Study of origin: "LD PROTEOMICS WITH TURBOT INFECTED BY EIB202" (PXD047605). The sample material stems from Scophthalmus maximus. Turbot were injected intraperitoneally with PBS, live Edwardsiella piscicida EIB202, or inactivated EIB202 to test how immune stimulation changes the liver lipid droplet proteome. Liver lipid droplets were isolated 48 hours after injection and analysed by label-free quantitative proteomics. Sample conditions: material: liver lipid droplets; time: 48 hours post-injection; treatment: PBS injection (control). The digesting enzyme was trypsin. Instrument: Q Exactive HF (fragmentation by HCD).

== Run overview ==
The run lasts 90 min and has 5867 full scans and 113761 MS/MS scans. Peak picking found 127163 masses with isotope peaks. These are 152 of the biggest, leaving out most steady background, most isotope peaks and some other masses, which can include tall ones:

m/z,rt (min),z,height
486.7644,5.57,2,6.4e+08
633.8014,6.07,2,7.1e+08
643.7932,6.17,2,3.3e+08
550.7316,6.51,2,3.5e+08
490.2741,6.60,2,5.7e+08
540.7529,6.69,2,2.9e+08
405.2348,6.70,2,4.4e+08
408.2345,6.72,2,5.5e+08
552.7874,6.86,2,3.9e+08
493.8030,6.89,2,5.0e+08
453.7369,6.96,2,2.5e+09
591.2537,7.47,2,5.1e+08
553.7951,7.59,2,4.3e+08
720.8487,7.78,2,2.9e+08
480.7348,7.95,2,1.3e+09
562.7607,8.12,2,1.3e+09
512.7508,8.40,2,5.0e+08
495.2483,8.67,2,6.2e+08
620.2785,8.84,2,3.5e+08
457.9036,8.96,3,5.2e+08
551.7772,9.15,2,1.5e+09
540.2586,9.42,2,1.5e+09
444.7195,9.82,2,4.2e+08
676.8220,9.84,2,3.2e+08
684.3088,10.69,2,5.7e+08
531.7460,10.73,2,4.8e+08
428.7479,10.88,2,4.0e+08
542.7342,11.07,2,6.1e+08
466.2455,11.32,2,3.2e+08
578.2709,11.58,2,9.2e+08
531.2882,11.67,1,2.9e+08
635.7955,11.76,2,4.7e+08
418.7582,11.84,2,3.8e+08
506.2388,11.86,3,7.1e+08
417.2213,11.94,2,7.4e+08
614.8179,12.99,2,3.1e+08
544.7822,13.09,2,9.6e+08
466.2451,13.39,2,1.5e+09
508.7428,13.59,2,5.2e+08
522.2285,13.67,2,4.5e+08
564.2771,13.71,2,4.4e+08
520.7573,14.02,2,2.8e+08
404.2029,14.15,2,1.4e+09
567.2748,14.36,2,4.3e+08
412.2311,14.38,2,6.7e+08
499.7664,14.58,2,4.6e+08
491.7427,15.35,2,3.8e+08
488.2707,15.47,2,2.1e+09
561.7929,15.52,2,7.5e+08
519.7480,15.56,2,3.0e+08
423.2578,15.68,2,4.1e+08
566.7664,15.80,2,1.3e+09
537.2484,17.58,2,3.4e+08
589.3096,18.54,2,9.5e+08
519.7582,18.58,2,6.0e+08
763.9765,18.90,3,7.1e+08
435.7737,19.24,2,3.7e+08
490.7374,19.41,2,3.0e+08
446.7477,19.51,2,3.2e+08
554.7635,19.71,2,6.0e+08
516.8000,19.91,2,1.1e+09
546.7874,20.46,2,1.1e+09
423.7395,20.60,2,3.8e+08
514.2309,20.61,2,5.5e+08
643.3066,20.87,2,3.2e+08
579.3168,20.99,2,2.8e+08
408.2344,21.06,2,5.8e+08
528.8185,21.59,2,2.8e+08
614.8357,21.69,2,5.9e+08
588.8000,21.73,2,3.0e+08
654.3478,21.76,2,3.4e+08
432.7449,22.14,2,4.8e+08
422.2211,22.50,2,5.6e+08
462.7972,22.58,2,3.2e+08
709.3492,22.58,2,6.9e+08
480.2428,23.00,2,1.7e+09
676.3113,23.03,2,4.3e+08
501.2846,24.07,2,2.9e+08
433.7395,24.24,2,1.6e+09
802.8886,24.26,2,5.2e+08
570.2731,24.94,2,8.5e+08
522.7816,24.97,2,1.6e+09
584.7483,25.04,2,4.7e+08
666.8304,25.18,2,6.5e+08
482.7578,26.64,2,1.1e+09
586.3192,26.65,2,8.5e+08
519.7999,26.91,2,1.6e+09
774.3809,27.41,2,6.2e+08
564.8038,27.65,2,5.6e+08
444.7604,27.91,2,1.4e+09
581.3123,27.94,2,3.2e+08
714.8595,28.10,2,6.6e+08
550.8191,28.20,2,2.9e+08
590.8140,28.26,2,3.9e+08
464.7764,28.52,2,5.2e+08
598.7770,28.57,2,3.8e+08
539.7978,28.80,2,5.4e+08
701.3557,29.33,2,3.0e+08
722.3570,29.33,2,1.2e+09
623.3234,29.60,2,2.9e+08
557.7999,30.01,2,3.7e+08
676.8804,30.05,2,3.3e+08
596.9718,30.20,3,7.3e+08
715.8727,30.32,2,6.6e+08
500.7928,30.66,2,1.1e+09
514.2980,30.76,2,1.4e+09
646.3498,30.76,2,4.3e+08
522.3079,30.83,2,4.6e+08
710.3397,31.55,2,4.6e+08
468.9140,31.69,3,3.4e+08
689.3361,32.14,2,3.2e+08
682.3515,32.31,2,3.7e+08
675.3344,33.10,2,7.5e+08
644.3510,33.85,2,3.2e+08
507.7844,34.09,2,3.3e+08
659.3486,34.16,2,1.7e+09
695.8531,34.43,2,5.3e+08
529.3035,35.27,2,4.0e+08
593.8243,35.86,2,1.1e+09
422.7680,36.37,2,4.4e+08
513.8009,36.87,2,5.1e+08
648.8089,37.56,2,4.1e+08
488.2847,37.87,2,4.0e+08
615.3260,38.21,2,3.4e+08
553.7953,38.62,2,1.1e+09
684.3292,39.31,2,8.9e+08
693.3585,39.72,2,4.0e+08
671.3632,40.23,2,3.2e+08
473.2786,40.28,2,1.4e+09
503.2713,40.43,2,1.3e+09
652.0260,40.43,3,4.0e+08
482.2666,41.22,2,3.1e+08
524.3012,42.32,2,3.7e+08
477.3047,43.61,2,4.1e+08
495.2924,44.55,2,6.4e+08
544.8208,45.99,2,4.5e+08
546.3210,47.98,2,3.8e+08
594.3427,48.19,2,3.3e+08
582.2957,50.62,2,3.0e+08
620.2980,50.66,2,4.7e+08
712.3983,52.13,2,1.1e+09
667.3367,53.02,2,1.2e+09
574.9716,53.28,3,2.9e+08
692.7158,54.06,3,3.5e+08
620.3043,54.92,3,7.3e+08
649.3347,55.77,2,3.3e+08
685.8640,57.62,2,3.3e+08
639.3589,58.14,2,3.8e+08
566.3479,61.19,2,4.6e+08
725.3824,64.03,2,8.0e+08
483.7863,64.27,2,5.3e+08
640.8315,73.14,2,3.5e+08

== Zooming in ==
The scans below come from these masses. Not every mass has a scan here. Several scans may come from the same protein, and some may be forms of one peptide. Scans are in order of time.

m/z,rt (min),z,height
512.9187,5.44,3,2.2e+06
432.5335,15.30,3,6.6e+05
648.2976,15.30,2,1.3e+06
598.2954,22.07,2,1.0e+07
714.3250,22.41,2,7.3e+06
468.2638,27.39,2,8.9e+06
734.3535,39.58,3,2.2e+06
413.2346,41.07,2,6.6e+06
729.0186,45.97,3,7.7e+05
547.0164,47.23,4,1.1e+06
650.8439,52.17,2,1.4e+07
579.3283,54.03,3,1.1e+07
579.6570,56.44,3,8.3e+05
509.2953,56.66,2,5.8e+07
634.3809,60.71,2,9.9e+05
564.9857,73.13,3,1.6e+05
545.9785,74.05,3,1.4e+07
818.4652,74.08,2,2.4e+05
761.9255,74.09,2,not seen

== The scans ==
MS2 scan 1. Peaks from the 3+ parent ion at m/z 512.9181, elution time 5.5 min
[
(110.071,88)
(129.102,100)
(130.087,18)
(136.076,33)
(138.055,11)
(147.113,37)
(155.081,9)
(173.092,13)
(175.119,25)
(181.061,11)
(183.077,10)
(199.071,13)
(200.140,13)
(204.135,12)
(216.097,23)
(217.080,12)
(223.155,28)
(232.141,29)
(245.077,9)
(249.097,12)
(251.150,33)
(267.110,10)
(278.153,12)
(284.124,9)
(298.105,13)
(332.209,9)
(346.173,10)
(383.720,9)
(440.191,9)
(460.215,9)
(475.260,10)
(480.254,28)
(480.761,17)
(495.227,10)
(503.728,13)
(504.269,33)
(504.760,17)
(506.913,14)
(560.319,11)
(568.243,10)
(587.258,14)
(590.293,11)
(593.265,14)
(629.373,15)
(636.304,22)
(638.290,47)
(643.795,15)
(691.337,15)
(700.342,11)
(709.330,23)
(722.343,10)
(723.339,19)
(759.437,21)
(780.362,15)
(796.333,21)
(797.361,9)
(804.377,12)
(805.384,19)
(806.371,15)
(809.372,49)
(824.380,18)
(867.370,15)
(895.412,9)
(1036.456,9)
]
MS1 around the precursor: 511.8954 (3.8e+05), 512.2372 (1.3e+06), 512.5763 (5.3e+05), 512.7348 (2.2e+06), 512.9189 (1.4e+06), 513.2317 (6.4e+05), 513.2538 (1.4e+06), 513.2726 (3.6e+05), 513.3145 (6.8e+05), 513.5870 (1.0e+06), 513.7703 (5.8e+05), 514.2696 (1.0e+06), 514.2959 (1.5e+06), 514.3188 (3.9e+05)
Top candidate: HLIHETDTDKDGR [0.99]
Peak identities: 175.119 (y1), 232.141 (y2), 475.260 (y4), 590.293 (y5), 691.337 (y6), 346.173 (y6++), 806.371 (y7), 1036.456 (y9), 587.258 (y10++), 643.795 (y11++), 700.342 (y12++), 251.150 (b2), 223.155 (a2), 506.913 (parent-H2O+++), 110.071 (imm H)

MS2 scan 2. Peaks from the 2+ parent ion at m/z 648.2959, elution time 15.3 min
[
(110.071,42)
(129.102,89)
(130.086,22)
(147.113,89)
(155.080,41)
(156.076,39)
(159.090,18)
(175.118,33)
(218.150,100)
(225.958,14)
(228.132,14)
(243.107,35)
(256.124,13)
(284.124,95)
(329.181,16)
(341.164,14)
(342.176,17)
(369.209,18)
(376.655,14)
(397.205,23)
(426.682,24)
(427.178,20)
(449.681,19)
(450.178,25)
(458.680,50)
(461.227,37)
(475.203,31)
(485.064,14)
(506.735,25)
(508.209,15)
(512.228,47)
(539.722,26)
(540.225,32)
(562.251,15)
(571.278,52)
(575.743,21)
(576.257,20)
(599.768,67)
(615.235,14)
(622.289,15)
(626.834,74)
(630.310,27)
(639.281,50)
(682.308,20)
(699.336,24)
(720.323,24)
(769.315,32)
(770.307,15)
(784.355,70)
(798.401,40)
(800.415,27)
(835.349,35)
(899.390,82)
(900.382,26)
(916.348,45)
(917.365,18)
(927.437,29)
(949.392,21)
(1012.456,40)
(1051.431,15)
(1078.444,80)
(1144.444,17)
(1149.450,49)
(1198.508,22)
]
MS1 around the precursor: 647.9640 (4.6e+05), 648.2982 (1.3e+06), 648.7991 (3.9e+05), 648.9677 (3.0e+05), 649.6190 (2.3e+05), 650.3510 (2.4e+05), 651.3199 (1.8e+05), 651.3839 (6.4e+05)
Top candidate: PGEIDHADNEAK [0.99]
Peak identities: 147.113 (y1), 218.150 (y2), 461.227 (y4), 576.257 (y5), 784.355 (y7), 899.390 (y8), 1012.456 (y9), 506.735 (y9++), 1198.508 (y11), 599.768 (y11++), 155.080 (b2), 284.124 (b3), 397.205 (b4), 512.228 (b5), 720.323 (b7), 835.349 (b8), 949.392 (b9), 475.203 (b9++), 1078.444 (b10), 539.722 (b10++), 129.102 (y1-H2O), 130.086 (y1-NH3), 329.181 (y3-H2O), 562.251 (y10-H2O++), 256.124 (a3), 369.209 (a4), 639.281 (parent-H2O++), 110.071 (imm H), 540.225 (b10++ iso1)

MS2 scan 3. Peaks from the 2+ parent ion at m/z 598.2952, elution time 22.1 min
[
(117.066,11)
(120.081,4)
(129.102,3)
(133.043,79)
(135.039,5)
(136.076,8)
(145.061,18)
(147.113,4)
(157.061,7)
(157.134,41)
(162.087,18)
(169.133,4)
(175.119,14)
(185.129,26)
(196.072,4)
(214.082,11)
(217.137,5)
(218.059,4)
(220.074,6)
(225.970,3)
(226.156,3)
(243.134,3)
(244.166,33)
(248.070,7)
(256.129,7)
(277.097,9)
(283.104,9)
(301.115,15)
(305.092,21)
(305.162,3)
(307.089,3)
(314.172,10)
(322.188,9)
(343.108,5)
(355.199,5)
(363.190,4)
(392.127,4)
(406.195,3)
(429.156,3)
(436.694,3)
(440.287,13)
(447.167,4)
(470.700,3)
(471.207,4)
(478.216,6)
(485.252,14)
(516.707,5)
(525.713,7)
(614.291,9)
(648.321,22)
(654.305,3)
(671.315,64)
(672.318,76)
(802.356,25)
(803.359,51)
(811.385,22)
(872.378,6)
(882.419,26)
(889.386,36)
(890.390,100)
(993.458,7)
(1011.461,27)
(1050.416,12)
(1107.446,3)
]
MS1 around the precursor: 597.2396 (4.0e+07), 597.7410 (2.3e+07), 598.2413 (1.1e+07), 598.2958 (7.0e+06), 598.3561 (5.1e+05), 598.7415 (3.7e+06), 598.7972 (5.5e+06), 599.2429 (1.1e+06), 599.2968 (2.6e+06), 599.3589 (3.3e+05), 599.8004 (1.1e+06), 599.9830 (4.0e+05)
Top candidate: ALEAYGLDSEK [0.99]
Peak identities: 147.113 (y1), 363.190 (y3), 478.216 (y4), 648.321 (y6), 811.385 (y7), 406.195 (y7++), 882.419 (y8), 1011.461 (y9), 185.129 (b2), 314.172 (b3), 129.102 (y1-H2O), 993.458 (y9-H2O), 157.134 (a2), 136.076 (imm Y)

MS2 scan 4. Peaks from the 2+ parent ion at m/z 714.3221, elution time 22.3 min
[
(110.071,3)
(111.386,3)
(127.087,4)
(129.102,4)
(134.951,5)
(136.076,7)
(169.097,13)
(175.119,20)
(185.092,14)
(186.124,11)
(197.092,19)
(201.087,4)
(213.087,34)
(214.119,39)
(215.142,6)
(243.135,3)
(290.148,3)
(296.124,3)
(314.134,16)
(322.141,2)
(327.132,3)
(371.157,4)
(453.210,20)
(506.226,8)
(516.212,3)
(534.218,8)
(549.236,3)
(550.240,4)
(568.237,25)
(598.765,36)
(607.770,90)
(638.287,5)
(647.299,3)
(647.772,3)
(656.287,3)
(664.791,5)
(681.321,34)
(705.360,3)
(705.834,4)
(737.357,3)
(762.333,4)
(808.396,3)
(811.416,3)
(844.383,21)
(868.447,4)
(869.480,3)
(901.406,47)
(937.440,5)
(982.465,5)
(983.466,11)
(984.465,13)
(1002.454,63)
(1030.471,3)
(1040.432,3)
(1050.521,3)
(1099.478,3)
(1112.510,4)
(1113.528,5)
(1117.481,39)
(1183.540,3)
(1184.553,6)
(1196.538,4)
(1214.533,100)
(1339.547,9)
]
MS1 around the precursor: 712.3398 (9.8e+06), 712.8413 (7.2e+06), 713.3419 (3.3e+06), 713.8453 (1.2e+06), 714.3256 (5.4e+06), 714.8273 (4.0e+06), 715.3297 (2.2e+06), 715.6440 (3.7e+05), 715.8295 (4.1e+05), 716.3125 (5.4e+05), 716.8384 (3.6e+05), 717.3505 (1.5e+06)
Top candidate: VNPDTGYIDYDR [0.90]
Peak identities: 175.119 (y1), 290.148 (y2), 453.210 (y3), 568.237 (y4), 681.321 (y5), 844.383 (y6), 901.406 (y7), 1002.454 (y8), 1117.481 (y9), 1214.533 (y10), 607.770 (y10++), 664.791 (y11++), 214.119 (b2), 1099.478 (y9-H2O), 550.240 (y9-H2O++), 598.765 (y10-H2O++), 197.092 (b2-NH3), 186.124 (a2), 185.092 (internal PD-CO), 213.087 (internal PD), 296.124 (internal PDT-H2O), 314.134 (internal PDT), 322.141 (internal TGY), 327.132 (internal NPD), 371.157 (internal PDTG), 534.218 (internal PDTGY), 136.076 (imm Y)

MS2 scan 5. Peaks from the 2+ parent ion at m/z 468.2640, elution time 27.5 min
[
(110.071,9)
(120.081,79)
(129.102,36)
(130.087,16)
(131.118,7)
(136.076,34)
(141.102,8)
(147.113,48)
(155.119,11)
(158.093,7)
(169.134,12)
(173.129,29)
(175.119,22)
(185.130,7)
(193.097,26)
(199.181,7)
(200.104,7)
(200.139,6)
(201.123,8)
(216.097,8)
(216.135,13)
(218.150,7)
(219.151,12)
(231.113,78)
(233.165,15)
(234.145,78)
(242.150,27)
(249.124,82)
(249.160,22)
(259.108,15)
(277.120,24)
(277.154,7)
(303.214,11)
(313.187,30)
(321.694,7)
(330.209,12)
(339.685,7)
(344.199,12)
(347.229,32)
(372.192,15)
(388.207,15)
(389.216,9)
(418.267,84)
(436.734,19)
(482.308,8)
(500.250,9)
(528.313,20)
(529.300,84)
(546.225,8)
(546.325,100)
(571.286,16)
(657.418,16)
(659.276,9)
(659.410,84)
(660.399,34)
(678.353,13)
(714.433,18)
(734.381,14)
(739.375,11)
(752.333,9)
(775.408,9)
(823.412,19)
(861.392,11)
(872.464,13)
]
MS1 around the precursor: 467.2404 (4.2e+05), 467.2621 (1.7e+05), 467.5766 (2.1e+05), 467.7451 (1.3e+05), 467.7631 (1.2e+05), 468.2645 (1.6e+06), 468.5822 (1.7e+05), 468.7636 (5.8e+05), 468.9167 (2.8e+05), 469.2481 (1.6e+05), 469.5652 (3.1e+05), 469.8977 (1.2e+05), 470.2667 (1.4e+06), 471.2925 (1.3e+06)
Top candidate: EFIQALSK [0.99]
Peak identities: 147.113 (y1), 234.145 (y2), 347.229 (y3), 418.267 (y4), 546.325 (y5), 659.410 (y6), 330.209 (y6++), 277.120 (b2), 129.102 (y1-H2O), 130.087 (y1-NH3), 216.135 (y2-H2O), 201.123 (y4-NH3++), 528.313 (y5-H2O), 529.300 (y5-NH3), 321.694 (y6-NH3++), 259.108 (b2-H2O), 372.192 (b3-H2O), 500.250 (b4-H2O), 571.286 (b5-H2O), 249.124 (a2), 185.130 (internal AL), 200.104 (internal QA), 242.150 (internal IQ), 313.187 (internal IQA), 389.216 (internal FIQ), 120.081 (imm F)

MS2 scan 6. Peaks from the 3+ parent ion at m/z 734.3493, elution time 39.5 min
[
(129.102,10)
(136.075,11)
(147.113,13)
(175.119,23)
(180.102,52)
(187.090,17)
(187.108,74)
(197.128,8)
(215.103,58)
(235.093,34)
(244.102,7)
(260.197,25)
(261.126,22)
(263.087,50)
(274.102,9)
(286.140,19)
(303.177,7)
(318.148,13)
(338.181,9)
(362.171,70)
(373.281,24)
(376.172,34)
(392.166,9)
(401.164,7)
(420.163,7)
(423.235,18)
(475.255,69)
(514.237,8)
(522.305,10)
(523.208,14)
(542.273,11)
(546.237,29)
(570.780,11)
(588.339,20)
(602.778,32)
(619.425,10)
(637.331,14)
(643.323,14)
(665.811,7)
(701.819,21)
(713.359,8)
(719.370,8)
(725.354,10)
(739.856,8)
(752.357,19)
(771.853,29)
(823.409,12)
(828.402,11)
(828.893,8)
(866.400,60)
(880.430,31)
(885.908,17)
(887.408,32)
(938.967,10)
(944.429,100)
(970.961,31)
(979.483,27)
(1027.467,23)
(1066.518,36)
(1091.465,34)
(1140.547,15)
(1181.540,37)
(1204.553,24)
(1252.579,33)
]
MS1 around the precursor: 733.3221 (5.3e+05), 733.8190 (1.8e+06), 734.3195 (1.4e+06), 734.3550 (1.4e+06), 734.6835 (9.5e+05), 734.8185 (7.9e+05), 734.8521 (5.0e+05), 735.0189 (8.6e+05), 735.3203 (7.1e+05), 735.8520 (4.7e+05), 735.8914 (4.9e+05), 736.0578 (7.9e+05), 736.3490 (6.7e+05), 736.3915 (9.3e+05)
Top candidate: IM(+15.99)GLDLPDGGHLTHGFM(+15.99)TEK [0.90]
Peak identities: 147.113 (y1), 665.811 (y12++), 771.853 (y14++), 828.402 (y15++), 885.908 (y16++), 970.961 (y18++), 261.126 (b2), 318.148 (b3), 129.102 (y1-H2O), 180.102 (y3-H2O++), 739.856 (y14-CH4SO++), 938.967 (y18-CH4SO++), 197.128 (b2-CH4SO)
Another precursor seems to contribute: DVADSLNDDVTFR (2+, m/z 733.84): 175.119 (y1), 215.103 (b2), 286.140 (b3), 401.164 (b4), 423.235 (y3), 522.305 (y4), 637.331 (y5), 752.357 (y6), 866.400 (y7), 979.483 (y8), 1066.518 (y9), 1181.540 (y10), 1252.579 (y11)

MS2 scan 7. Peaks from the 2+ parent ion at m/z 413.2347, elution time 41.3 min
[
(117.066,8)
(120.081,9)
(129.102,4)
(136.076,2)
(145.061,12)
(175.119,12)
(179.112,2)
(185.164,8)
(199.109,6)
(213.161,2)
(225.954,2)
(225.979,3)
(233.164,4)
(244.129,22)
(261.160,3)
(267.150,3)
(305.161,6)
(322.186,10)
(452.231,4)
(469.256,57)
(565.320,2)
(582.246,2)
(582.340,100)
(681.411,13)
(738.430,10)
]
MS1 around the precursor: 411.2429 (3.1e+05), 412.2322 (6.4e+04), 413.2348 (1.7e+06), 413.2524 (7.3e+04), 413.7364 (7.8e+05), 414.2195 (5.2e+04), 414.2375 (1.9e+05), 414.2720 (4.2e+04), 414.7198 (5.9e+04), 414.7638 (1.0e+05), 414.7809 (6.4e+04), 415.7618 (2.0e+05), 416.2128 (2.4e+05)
Top candidate: SGVIFFR [0.99]
Peak identities: 175.119 (y1), 322.186 (y2), 469.256 (y3), 582.340 (y4), 681.411 (y5), 738.430 (y6), 145.061 (b2), 244.129 (b3), 305.161 (y2-NH3), 452.231 (y3-NH3), 117.066 (a2), 185.164 (internal VI-CO), 213.161 (internal VI), 233.164 (internal IF-CO), 261.160 (internal IF), 120.081 (imm F)

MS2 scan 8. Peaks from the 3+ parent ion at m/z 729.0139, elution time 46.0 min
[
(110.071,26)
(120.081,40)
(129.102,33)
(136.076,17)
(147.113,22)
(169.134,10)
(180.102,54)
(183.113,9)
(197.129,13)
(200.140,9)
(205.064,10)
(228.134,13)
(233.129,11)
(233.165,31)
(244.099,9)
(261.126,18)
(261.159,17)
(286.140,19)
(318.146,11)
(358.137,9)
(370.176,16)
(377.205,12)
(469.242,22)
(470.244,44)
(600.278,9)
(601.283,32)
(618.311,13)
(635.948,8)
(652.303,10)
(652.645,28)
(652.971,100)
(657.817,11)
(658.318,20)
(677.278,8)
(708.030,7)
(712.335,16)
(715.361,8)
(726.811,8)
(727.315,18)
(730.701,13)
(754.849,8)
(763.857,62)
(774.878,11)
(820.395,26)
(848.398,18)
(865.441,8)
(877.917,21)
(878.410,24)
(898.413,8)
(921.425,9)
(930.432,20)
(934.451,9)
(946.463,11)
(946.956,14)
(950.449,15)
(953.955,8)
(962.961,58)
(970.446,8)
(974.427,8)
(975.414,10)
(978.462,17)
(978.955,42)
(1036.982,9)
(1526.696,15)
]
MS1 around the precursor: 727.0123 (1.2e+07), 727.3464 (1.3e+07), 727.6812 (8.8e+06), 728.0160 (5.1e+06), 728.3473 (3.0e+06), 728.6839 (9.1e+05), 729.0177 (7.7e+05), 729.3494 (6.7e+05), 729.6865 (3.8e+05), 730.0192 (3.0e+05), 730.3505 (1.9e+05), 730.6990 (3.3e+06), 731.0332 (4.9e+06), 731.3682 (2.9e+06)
Against scan 6, the neutral mass is about 16.01 Da lighter. Shared peaks include scan 6's b2, b3 and y1. Moved by the same mass, divided by the ion's charge: scan 6's y12++ to 657.817, y14++ to 763.857, y15++ to 820.395, y16++ to 877.917, y18++ to 962.961.
Top candidate: IM(+15.99)GLDLPDGGHLTHGFMTEK [0.90]
Peak identities: 147.113 (y1), 377.205 (y3), 712.335 (y6), 950.449 (y8), 657.817 (y12++), 1526.696 (y14), 763.857 (y14++), 820.395 (y15++), 877.917 (y16++), 934.451 (y17++), 962.961 (y18++), 261.126 (b2), 318.146 (b3), 618.311 (b12++), 129.102 (y1-H2O), 180.102 (y3-H2O++), 754.849 (y14-H2O++), 953.955 (y18-H2O++), 197.129 (b2-CH4SO), 946.463 (b18-H2O++), 233.129 (a2), 286.140 (internal GLD), 110.071 (imm H), 120.081 (imm F)

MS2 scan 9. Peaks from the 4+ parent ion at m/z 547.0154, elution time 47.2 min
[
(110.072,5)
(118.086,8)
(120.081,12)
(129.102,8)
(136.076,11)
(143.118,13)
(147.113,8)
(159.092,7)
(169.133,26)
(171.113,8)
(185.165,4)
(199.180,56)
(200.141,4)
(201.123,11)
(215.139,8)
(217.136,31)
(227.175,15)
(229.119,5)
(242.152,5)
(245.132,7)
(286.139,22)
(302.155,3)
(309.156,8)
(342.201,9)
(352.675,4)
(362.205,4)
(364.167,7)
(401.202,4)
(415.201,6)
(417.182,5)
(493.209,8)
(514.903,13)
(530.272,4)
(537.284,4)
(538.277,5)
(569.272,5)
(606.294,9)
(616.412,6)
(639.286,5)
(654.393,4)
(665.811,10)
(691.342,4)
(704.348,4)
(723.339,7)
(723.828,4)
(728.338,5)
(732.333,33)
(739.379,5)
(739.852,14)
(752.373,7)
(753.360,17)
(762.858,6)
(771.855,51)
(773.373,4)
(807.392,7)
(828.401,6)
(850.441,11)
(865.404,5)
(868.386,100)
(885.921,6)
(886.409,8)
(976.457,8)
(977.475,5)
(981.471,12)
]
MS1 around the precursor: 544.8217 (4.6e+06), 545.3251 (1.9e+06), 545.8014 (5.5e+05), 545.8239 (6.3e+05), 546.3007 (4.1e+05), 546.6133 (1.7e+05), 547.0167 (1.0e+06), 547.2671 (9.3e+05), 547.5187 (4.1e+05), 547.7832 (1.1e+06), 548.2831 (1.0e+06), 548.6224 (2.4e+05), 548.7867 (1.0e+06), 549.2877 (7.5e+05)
Relative to scan 6, the neutral mass is about 15.99 Da lighter. The peaks in common include that scan's y1, y12++, y14++, y15++ and y16++. Shifted by that mass: scan 6's b2 to 245.132, b3 to 302.155.
Top candidate: IMGLDLPDGGHLTHGFM(+15.99)TEK [0.99]
Peak identities: 147.113 (y1), 728.338 (y6), 865.404 (y7), 665.811 (y12++), 723.339 (y13++), 771.855 (y14++), 514.903 (y14+++), 828.401 (y15++), 885.921 (y16++), 691.342 (y19+++), 245.132 (b2), 302.155 (b3), 530.272 (b5), 129.102 (y1-H2O), 762.858 (y14-H2O++), 217.136 (a2), 286.139 (internal GLD), 417.182 (internal MGLD), 110.072 (imm H), 120.081 (imm F)

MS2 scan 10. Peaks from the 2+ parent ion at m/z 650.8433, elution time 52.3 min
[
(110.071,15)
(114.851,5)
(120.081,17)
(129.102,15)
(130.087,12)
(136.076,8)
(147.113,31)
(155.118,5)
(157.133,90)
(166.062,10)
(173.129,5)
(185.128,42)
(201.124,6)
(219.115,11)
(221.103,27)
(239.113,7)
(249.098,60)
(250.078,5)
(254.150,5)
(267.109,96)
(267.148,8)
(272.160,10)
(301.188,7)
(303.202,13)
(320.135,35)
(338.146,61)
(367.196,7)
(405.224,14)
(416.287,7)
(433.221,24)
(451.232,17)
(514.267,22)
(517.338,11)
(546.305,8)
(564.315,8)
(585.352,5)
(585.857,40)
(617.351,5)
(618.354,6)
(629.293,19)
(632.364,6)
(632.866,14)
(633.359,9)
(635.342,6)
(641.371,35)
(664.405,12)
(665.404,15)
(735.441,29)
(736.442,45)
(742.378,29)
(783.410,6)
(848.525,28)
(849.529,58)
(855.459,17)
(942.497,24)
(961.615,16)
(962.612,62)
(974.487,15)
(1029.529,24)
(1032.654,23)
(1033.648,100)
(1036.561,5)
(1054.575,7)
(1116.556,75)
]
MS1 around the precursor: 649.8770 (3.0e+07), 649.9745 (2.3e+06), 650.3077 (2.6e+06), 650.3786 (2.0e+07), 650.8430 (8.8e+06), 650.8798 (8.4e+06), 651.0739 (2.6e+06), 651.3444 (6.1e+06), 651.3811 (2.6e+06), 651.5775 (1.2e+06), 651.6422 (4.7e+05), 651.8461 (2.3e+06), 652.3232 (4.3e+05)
Top candidate: ALSSSLIDFGYK [0.99]
Peak identities: 147.113 (y1), 367.196 (y3), 514.267 (y4), 629.293 (y5), 742.378 (y6), 855.459 (y7), 942.497 (y8), 1029.529 (y9), 1116.556 (y10), 185.128 (b2), 272.160 (b3), 129.102 (y1-H2O), 130.087 (y1-NH3), 254.150 (b3-H2O), 157.133 (a2), 120.081 (imm F), 136.076 (imm Y)
Another precursor seems to contribute: EHALLAFTLGVK (2+, m/z 649.88): 267.109 (b2), 303.202 (y3), 338.146 (b3), 416.287 (y4), 451.232 (b4), 517.338 (y5), 564.315 (b5), 664.405 (y6), 735.441 (y7), 848.525 (y8)

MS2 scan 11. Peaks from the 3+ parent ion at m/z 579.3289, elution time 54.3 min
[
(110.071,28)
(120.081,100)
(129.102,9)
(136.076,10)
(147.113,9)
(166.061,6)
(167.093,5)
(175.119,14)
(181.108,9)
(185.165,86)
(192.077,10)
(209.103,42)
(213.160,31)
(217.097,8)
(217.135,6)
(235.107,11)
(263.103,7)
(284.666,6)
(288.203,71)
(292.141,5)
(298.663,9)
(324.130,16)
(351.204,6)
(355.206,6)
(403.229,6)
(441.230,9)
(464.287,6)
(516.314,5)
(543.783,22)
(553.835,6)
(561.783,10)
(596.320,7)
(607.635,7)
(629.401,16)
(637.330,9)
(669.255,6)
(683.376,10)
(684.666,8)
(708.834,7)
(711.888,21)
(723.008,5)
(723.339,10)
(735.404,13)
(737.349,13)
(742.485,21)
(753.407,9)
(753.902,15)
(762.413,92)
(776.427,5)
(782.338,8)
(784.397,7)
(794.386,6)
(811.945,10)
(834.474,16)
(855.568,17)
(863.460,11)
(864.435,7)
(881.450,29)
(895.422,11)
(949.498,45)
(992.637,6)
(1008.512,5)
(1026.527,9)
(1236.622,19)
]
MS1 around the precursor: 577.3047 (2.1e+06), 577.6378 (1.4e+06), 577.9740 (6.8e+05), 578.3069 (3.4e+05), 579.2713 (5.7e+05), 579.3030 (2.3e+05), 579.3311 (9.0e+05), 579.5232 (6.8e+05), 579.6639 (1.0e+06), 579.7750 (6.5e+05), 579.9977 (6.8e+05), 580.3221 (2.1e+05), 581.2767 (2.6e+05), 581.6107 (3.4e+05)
Top candidate: IVTGGSDNHLILLDLR [0.99]
Peak identities: 175.119 (y1), 288.203 (y2), 403.229 (y3), 516.314 (y4), 629.401 (y5), 742.485 (y6), 855.568 (y7), 992.637 (y8), 553.835 (y9++), 683.376 (y12++), 711.888 (y13++), 762.413 (y14++), 811.945 (y15++), 213.160 (b2), 753.407 (y14-H2O++), 753.902 (y14-NH3++), 185.165 (a2), 110.071 (imm H)

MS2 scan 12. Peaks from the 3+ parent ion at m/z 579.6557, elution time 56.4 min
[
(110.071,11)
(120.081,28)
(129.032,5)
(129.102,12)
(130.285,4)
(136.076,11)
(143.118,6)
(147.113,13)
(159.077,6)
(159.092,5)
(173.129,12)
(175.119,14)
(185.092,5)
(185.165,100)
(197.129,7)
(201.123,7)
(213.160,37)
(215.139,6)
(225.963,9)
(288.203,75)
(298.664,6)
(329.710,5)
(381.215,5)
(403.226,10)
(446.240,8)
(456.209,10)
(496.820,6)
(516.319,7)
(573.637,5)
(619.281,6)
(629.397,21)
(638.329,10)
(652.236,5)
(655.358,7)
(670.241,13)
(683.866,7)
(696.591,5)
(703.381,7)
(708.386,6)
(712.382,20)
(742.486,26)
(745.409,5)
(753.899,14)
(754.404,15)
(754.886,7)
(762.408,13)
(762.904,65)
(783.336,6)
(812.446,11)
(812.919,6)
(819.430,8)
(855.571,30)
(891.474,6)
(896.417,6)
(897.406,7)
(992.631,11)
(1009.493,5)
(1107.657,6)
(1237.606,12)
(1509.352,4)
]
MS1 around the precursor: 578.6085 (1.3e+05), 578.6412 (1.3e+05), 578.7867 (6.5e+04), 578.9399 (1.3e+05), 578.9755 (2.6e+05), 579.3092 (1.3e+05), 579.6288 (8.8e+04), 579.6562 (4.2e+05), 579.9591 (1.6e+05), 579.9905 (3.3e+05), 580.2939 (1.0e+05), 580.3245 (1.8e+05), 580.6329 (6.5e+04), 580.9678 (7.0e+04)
Relative to scan 11, the neutral mass is about 0.98 Da heavier. Recurring here: scan 11's y1, y2, y3, y4, y5, y6, y7 and y8. Shifted by that mass, divided by the ion's charge: scan 11's y12++ to 683.866, y13++ to 712.382, y14++ to 762.904, y15++ to 812.446.
Top candidate: IVTGGSDN(+0.98)HLILLDLR [0.98]
Peak identities: 175.119 (y1), 288.203 (y2), 403.226 (y3), 516.319 (y4), 629.397 (y5), 742.486 (y6), 855.571 (y7), 992.631 (y8), 496.820 (y8++), 1107.657 (y9), 655.358 (y11++), 683.866 (y12++), 712.382 (y13++), 762.904 (y14++), 812.446 (y15++), 213.160 (b2), 703.381 (y13-H2O++), 753.899 (y14-H2O++), 754.404 (y14-NH3++), 185.165 (a2), 159.077 (internal TG), 173.129 (internal VT-CO), 201.123 (internal VT), 110.071 (imm H)

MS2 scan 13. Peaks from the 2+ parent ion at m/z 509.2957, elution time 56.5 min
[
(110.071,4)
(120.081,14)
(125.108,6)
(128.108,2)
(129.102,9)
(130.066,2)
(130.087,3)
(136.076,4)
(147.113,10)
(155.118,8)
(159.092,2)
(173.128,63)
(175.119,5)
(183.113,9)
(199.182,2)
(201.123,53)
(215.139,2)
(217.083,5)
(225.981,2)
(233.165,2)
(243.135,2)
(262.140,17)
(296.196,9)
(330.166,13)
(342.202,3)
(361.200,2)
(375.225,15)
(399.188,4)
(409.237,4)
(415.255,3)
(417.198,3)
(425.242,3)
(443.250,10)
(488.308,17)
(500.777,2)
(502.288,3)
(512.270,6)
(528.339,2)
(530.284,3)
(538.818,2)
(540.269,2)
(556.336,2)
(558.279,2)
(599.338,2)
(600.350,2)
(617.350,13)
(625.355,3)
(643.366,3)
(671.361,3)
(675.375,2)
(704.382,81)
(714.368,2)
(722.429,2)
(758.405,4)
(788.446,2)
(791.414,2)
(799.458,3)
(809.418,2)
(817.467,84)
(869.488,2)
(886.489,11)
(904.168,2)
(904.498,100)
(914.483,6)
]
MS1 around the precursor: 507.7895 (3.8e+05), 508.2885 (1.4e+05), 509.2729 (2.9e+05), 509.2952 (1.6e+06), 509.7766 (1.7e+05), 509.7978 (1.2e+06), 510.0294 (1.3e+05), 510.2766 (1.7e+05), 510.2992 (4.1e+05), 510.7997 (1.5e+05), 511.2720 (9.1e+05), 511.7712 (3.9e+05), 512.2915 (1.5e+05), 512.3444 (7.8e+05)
Top candidate: LSLSELLDK [0.99]
Peak identities: 147.113 (y1), 262.140 (y2), 375.225 (y3), 488.308 (y4), 617.350 (y5), 704.382 (y6), 817.467 (y7), 409.237 (y7++), 904.498 (y8), 201.123 (b2), 530.284 (b5), 643.366 (b6), 129.102 (y1-H2O), 130.087 (y1-NH3), 599.338 (y5-H2O), 799.458 (y7-H2O), 886.489 (y8-H2O), 183.113 (b2-H2O), 296.196 (b3-H2O), 512.270 (b5-H2O), 625.355 (b6-H2O), 173.128 (a2), 502.288 (a5), 500.777 (parent-NH3++), 215.139 (internal EL-CO), 217.083 (internal SE), 243.135 (internal EL), 330.166 (internal LSE), 342.202 (internal LLD), 417.198 (internal SLSE), 443.250 (internal LSEL)

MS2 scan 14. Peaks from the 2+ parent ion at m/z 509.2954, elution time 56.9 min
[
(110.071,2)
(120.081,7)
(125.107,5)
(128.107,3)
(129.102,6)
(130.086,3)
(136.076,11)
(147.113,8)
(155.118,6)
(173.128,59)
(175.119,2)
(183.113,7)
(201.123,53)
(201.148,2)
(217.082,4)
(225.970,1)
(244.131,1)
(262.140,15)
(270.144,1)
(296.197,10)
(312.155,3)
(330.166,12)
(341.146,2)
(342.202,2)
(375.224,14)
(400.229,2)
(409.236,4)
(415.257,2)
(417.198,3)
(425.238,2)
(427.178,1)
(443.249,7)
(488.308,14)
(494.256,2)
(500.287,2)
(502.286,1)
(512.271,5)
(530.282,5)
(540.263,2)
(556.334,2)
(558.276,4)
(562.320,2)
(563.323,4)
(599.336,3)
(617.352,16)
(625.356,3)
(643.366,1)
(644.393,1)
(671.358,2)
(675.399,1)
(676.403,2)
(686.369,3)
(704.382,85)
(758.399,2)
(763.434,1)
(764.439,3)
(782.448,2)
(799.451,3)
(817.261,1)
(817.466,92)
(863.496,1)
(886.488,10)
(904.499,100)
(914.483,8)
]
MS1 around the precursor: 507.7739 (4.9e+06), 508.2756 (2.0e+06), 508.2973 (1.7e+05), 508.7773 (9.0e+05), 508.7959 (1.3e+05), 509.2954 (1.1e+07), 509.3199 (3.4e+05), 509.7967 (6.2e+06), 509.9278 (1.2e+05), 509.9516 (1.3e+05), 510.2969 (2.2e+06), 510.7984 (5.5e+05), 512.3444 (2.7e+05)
The same precursor as scan 13 and at about the same time. Shared peaks include scan 13's y2, y3, y4, y5, y6, y7, y7++ and y8.
Top candidate: LSLSELLDK [0.99]
Peak identities: 147.113 (y1), 262.140 (y2), 375.224 (y3), 488.308 (y4), 617.352 (y5), 704.382 (y6), 817.466 (y7), 409.236 (y7++), 904.499 (y8), 201.123 (b2), 530.282 (b5), 643.366 (b6), 129.102 (y1-H2O), 130.086 (y1-NH3), 244.131 (y2-H2O), 599.336 (y5-H2O), 686.369 (y6-H2O), 799.451 (y7-H2O), 400.229 (y7-H2O++), 886.488 (y8-H2O), 183.113 (b2-H2O), 296.197 (b3-H2O), 512.271 (b5-H2O), 625.356 (b6-H2O), 173.128 (a2), 502.286 (a5), 500.287 (parent-H2O++), 217.082 (internal SE), 312.155 (internal LSE-H2O), 330.166 (internal LSE), 342.202 (internal LLD), 417.198 (internal SLSE), 443.249 (internal LSEL)

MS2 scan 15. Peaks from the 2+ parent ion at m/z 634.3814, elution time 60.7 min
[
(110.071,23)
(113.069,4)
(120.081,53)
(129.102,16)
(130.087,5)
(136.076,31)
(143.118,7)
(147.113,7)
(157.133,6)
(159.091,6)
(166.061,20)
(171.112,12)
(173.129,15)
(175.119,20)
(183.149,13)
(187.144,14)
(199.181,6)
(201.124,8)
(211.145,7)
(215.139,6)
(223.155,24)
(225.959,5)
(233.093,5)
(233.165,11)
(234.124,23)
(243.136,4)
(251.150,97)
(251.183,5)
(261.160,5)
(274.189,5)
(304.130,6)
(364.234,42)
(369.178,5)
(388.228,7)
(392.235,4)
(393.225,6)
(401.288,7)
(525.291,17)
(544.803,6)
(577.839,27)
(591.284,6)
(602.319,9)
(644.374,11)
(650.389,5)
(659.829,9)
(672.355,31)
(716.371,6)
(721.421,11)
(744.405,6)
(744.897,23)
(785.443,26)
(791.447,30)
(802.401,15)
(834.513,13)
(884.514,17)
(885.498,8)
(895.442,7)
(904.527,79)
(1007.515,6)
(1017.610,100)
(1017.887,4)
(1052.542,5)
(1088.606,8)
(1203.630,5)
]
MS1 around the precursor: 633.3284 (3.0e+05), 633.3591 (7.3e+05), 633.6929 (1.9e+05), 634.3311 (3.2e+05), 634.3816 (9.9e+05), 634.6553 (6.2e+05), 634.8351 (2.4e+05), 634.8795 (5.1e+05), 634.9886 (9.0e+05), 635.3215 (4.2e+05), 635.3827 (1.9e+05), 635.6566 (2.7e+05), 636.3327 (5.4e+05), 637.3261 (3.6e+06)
Top candidate: LHILFQDLIR [0.99]
Peak identities: 175.119 (y1), 401.288 (y3), 644.374 (y5), 791.447 (y6), 904.527 (y7), 1017.610 (y8), 577.839 (y9++), 251.150 (b2), 364.234 (b3), 223.155 (a2), 233.165 (internal LF-CO), 261.160 (internal LF), 110.071 (imm H), 120.081 (imm F)

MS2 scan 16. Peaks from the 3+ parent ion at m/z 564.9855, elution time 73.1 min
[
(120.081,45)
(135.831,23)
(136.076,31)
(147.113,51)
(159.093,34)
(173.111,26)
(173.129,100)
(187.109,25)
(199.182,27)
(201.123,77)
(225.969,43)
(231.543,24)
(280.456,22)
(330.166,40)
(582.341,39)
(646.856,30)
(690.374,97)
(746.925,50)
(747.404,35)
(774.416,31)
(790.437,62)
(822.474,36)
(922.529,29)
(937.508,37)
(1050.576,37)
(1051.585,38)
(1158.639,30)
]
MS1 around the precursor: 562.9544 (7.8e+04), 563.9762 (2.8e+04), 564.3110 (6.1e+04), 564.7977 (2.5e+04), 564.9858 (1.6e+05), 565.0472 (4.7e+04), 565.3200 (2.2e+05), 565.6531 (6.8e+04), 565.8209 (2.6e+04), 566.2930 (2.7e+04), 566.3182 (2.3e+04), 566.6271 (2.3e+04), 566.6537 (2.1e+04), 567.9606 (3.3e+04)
Top candidate: LSLSELLDK(+57.02)VDYIK [0.40] / LSLSELLDKVD(+57.02)YIK [0.20] / LSLSELLDKVDYIK(+57.02) [0.10]
The fragments leave the site open.
Peak identities, taking the likeliest candidate: 147.113 (y1), 822.474 (y6), 937.508 (y7), 1050.576 (y8), 582.341 (y9++), 646.856 (y10++), 690.374 (y11++), 746.925 (y12++), 790.437 (y13++), 201.123 (b2), 173.129 (a2), 330.166 (internal LSE), 136.076 (imm Y), 1051.585 (y8 iso1)

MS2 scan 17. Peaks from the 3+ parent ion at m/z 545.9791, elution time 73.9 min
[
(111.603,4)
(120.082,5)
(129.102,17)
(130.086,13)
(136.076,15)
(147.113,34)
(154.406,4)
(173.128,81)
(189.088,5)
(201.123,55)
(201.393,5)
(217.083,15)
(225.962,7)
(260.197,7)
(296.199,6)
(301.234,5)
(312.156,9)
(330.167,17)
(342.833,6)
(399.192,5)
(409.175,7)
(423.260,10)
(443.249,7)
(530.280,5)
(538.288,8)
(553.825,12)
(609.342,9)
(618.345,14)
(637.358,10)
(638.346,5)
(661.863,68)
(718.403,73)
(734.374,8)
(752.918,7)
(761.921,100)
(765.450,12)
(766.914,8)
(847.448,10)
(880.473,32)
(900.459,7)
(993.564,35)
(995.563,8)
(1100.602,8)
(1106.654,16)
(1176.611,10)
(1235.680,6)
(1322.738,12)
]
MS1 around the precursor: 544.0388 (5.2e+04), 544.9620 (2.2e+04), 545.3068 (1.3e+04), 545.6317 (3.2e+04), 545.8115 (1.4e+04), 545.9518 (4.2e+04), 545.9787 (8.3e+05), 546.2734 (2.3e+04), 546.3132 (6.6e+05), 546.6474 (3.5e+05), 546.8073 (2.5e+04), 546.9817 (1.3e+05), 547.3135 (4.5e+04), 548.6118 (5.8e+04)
Against scan 13, this peptide measures about 618.34 Da heavier. Shared peaks include scan 13's b2, b5 and y1. Shifted by that mass: that scan's y2 to 880.473 (y7 here), y3 to 993.564 (y8 here), y4 to 1106.654 (y9 here), y5 to 1235.680 (y10 here), y6 to 1322.738 (y11 here).
Top candidate: LSLSELLDKVDYIK [0.99]
Peak identities: 147.113 (y1), 260.197 (y2), 423.260 (y3), 538.288 (y4), 637.358 (y5), 765.450 (y6), 880.473 (y7), 993.564 (y8), 1106.654 (y9), 553.825 (y9++), 1235.680 (y10), 618.345 (y10++), 1322.738 (y11), 661.863 (y11++), 718.403 (y12++), 761.921 (y13++), 201.123 (b2), 530.280 (b5), 129.102 (y1-H2O), 130.086 (y1-NH3), 609.342 (y10-H2O++), 752.918 (y13-H2O++), 296.199 (b3-H2O), 173.128 (a2), 189.088 (internal SE-CO), 217.083 (internal SE), 312.156 (internal LSE-H2O), 330.167 (internal LSE), 443.249 (internal LSEL), 136.076 (imm Y)

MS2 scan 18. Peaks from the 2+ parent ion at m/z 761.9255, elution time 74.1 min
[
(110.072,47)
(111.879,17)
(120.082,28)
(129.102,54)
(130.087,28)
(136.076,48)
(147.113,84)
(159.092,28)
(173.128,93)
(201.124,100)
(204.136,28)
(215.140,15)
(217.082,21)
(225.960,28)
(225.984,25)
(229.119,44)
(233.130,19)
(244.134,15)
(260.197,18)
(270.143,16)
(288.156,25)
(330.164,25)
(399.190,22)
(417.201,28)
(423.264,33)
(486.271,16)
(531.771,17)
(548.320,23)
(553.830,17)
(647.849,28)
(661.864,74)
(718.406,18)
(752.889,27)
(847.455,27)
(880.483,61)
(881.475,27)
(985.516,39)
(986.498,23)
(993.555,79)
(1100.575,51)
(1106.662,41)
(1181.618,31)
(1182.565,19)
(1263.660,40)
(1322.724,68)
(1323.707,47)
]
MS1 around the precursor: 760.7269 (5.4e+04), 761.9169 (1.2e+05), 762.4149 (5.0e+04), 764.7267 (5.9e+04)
Relative to scan 17, the neutral mass is about 113.08 Da lighter. The peaks in common include scan 17's y3, y7, y8, y9, y9++, y11, y11++ and y12++. Shifted by that mass: that scan's b5 to 417.201 (b4 here).
Top candidate: SLSELLDKVDYIK [0.99]
Peak identities: 147.113 (y1), 260.197 (y2), 423.264 (y3), 880.483 (y7), 993.555 (y8), 1106.662 (y9), 553.830 (y9++), 1322.724 (y11), 661.864 (y11++), 718.406 (y12++), 201.124 (b2), 288.156 (b3), 417.201 (b4), 1100.575 (b10), 1263.660 (b11), 129.102 (y1-H2O), 130.087 (y1-NH3), 270.143 (b3-H2O), 399.190 (b4-H2O), 173.128 (a2), 217.082 (internal SE), 229.119 (internal LD), 136.076 (imm Y)

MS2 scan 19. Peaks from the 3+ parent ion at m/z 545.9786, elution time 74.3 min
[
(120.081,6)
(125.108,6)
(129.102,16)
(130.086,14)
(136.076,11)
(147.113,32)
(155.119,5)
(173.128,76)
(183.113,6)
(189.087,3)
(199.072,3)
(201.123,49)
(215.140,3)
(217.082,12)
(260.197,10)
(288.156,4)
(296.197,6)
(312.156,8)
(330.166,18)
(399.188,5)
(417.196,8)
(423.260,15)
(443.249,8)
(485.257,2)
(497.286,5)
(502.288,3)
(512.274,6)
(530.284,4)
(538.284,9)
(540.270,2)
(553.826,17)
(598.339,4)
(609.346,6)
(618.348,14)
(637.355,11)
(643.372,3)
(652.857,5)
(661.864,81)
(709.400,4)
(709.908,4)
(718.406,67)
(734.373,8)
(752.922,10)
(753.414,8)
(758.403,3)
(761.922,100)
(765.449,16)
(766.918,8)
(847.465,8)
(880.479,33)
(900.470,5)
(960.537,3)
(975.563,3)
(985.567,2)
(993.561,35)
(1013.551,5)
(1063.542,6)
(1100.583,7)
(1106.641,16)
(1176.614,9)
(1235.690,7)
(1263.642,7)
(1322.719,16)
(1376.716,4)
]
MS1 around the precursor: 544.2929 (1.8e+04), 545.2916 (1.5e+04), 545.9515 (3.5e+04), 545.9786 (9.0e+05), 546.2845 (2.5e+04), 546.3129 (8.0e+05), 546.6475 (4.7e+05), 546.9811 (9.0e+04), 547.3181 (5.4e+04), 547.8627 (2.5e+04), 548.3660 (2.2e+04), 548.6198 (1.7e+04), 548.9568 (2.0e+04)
Same precursor as scan 17 and at about the same time. Recurring here: that scan's y9, y9++, y10, y10++, y11, y11++, y12++ and y13++.
Top candidate: LSLSELLDKVDYIK [0.99]
Peak identities: 147.113 (y1), 260.197 (y2), 423.260 (y3), 538.284 (y4), 637.355 (y5), 765.449 (y6), 880.479 (y7), 993.561 (y8), 497.286 (y8++), 1106.641 (y9), 553.826 (y9++), 1235.690 (y10), 618.348 (y10++), 1322.719 (y11), 661.864 (y11++), 718.406 (y12++), 761.922 (y13++), 201.123 (b2), 530.284 (b5), 643.372 (b6), 129.102 (y1-H2O), 130.086 (y1-NH3), 609.346 (y10-H2O++), 652.857 (y11-H2O++), 709.400 (y12-H2O++), 752.922 (y13-H2O++), 753.414 (y13-NH3++), 183.113 (b2-H2O), 296.197 (b3-H2O), 512.274 (b5-H2O), 173.128 (a2), 502.288 (a5), 189.087 (internal SE-CO), 199.072 (internal SE-H2O), 217.082 (internal SE), 288.156 (internal SLS), 312.156 (internal LSE-H2O), 330.166 (internal LSE), 417.196 (internal SLSE), 443.249 (internal LSEL), 136.076 (imm Y), 709.908 (y12-H2O++ iso1)

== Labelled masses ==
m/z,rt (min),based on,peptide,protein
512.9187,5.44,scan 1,HLIHETDTDKDGR,EF-hand domain-containing protein (A0A6A4SG01)
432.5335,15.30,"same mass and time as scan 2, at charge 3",PGEIDHADNEAK,EF-hand domain-containing protein (A0A6A4SG01)
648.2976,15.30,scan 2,PGEIDHADNEAK,EF-hand domain-containing protein (A0A6A4SG01)
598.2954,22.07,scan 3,ALEAYGLDSEK,Serine hydroxymethyltransferase (A0A6A4SQ33)
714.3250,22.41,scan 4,VNPDTGYIDYDR,Serine hydroxymethyltransferase (A0A6A4SQ33)
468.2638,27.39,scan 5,EFIQALSK,Serine hydroxymethyltransferase (A0A6A4SQ33)
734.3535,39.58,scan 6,IM(+15.99)GLDLPDGGHLTHGFM(+15.99)TEK,Serine hydroxymethyltransferase (A0A6A4SQ33)
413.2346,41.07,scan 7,SGVIFFR,Serine hydroxymethyltransferase (A0A6A4SQ33)
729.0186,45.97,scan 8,IM(+15.99)GLDLPDGGHLTHGFMTEK,Serine hydroxymethyltransferase (A0A6A4SQ33)
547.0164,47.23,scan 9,IMGLDLPDGGHLTHGFM(+15.99)TEK,Serine hydroxymethyltransferase (A0A6A4SQ33)
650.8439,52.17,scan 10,ALSSSLIDFGYK,Serine hydroxymethyltransferase (A0A6A4SQ33)
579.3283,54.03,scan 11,IVTGGSDNHLILLDLR,Serine hydroxymethyltransferase (A0A6A4SQ33)
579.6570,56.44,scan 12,IVTGGSDN(+0.98)HLILLDLR,Serine hydroxymethyltransferase (A0A6A4SQ33)
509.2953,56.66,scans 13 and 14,LSLSELLDK,EF-hand domain-containing protein (A0A6A4SG01)
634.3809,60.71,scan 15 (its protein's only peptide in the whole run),LHILFQDLIR,Polyprenal reductase (A0A2U9C469) (rests on one peptide)
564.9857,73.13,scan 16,LSLSELLDK(+57.02)VDYIK (only a guess),"EF-hand domain-containing protein (A0A6A4SG01), if the peptide is right"
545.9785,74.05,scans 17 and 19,LSLSELLDKVDYIK,EF-hand domain-containing protein (A0A6A4SG01)
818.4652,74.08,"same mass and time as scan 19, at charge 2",LSLSELLDKVDYIK,EF-hand domain-containing protein (A0A6A4SG01)
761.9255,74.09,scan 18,SLSELLDKVDYIK,EF-hand domain-containing protein (A0A6A4SG01)

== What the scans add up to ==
- Scans 1, 2, 13, 14, 17, 18 and 19: 5 peptides of EF-hand domain-containing protein (F2P81_014477, A0A6A4SG01). These scans cover residues 396-434 of its 452 residues. Scan 16 may belong here too.
- Scans 3, 4, 5, 6, 7, 8, 9, 10, 11 and 12: 7 peptides of Serine hydroxymethyltransferase (F2P81_014732, A0A6A4SQ33). These scans cover residues 329-339, 367-386, 403-414, 493-499, 565-592 and 675-682 of its 712 residues.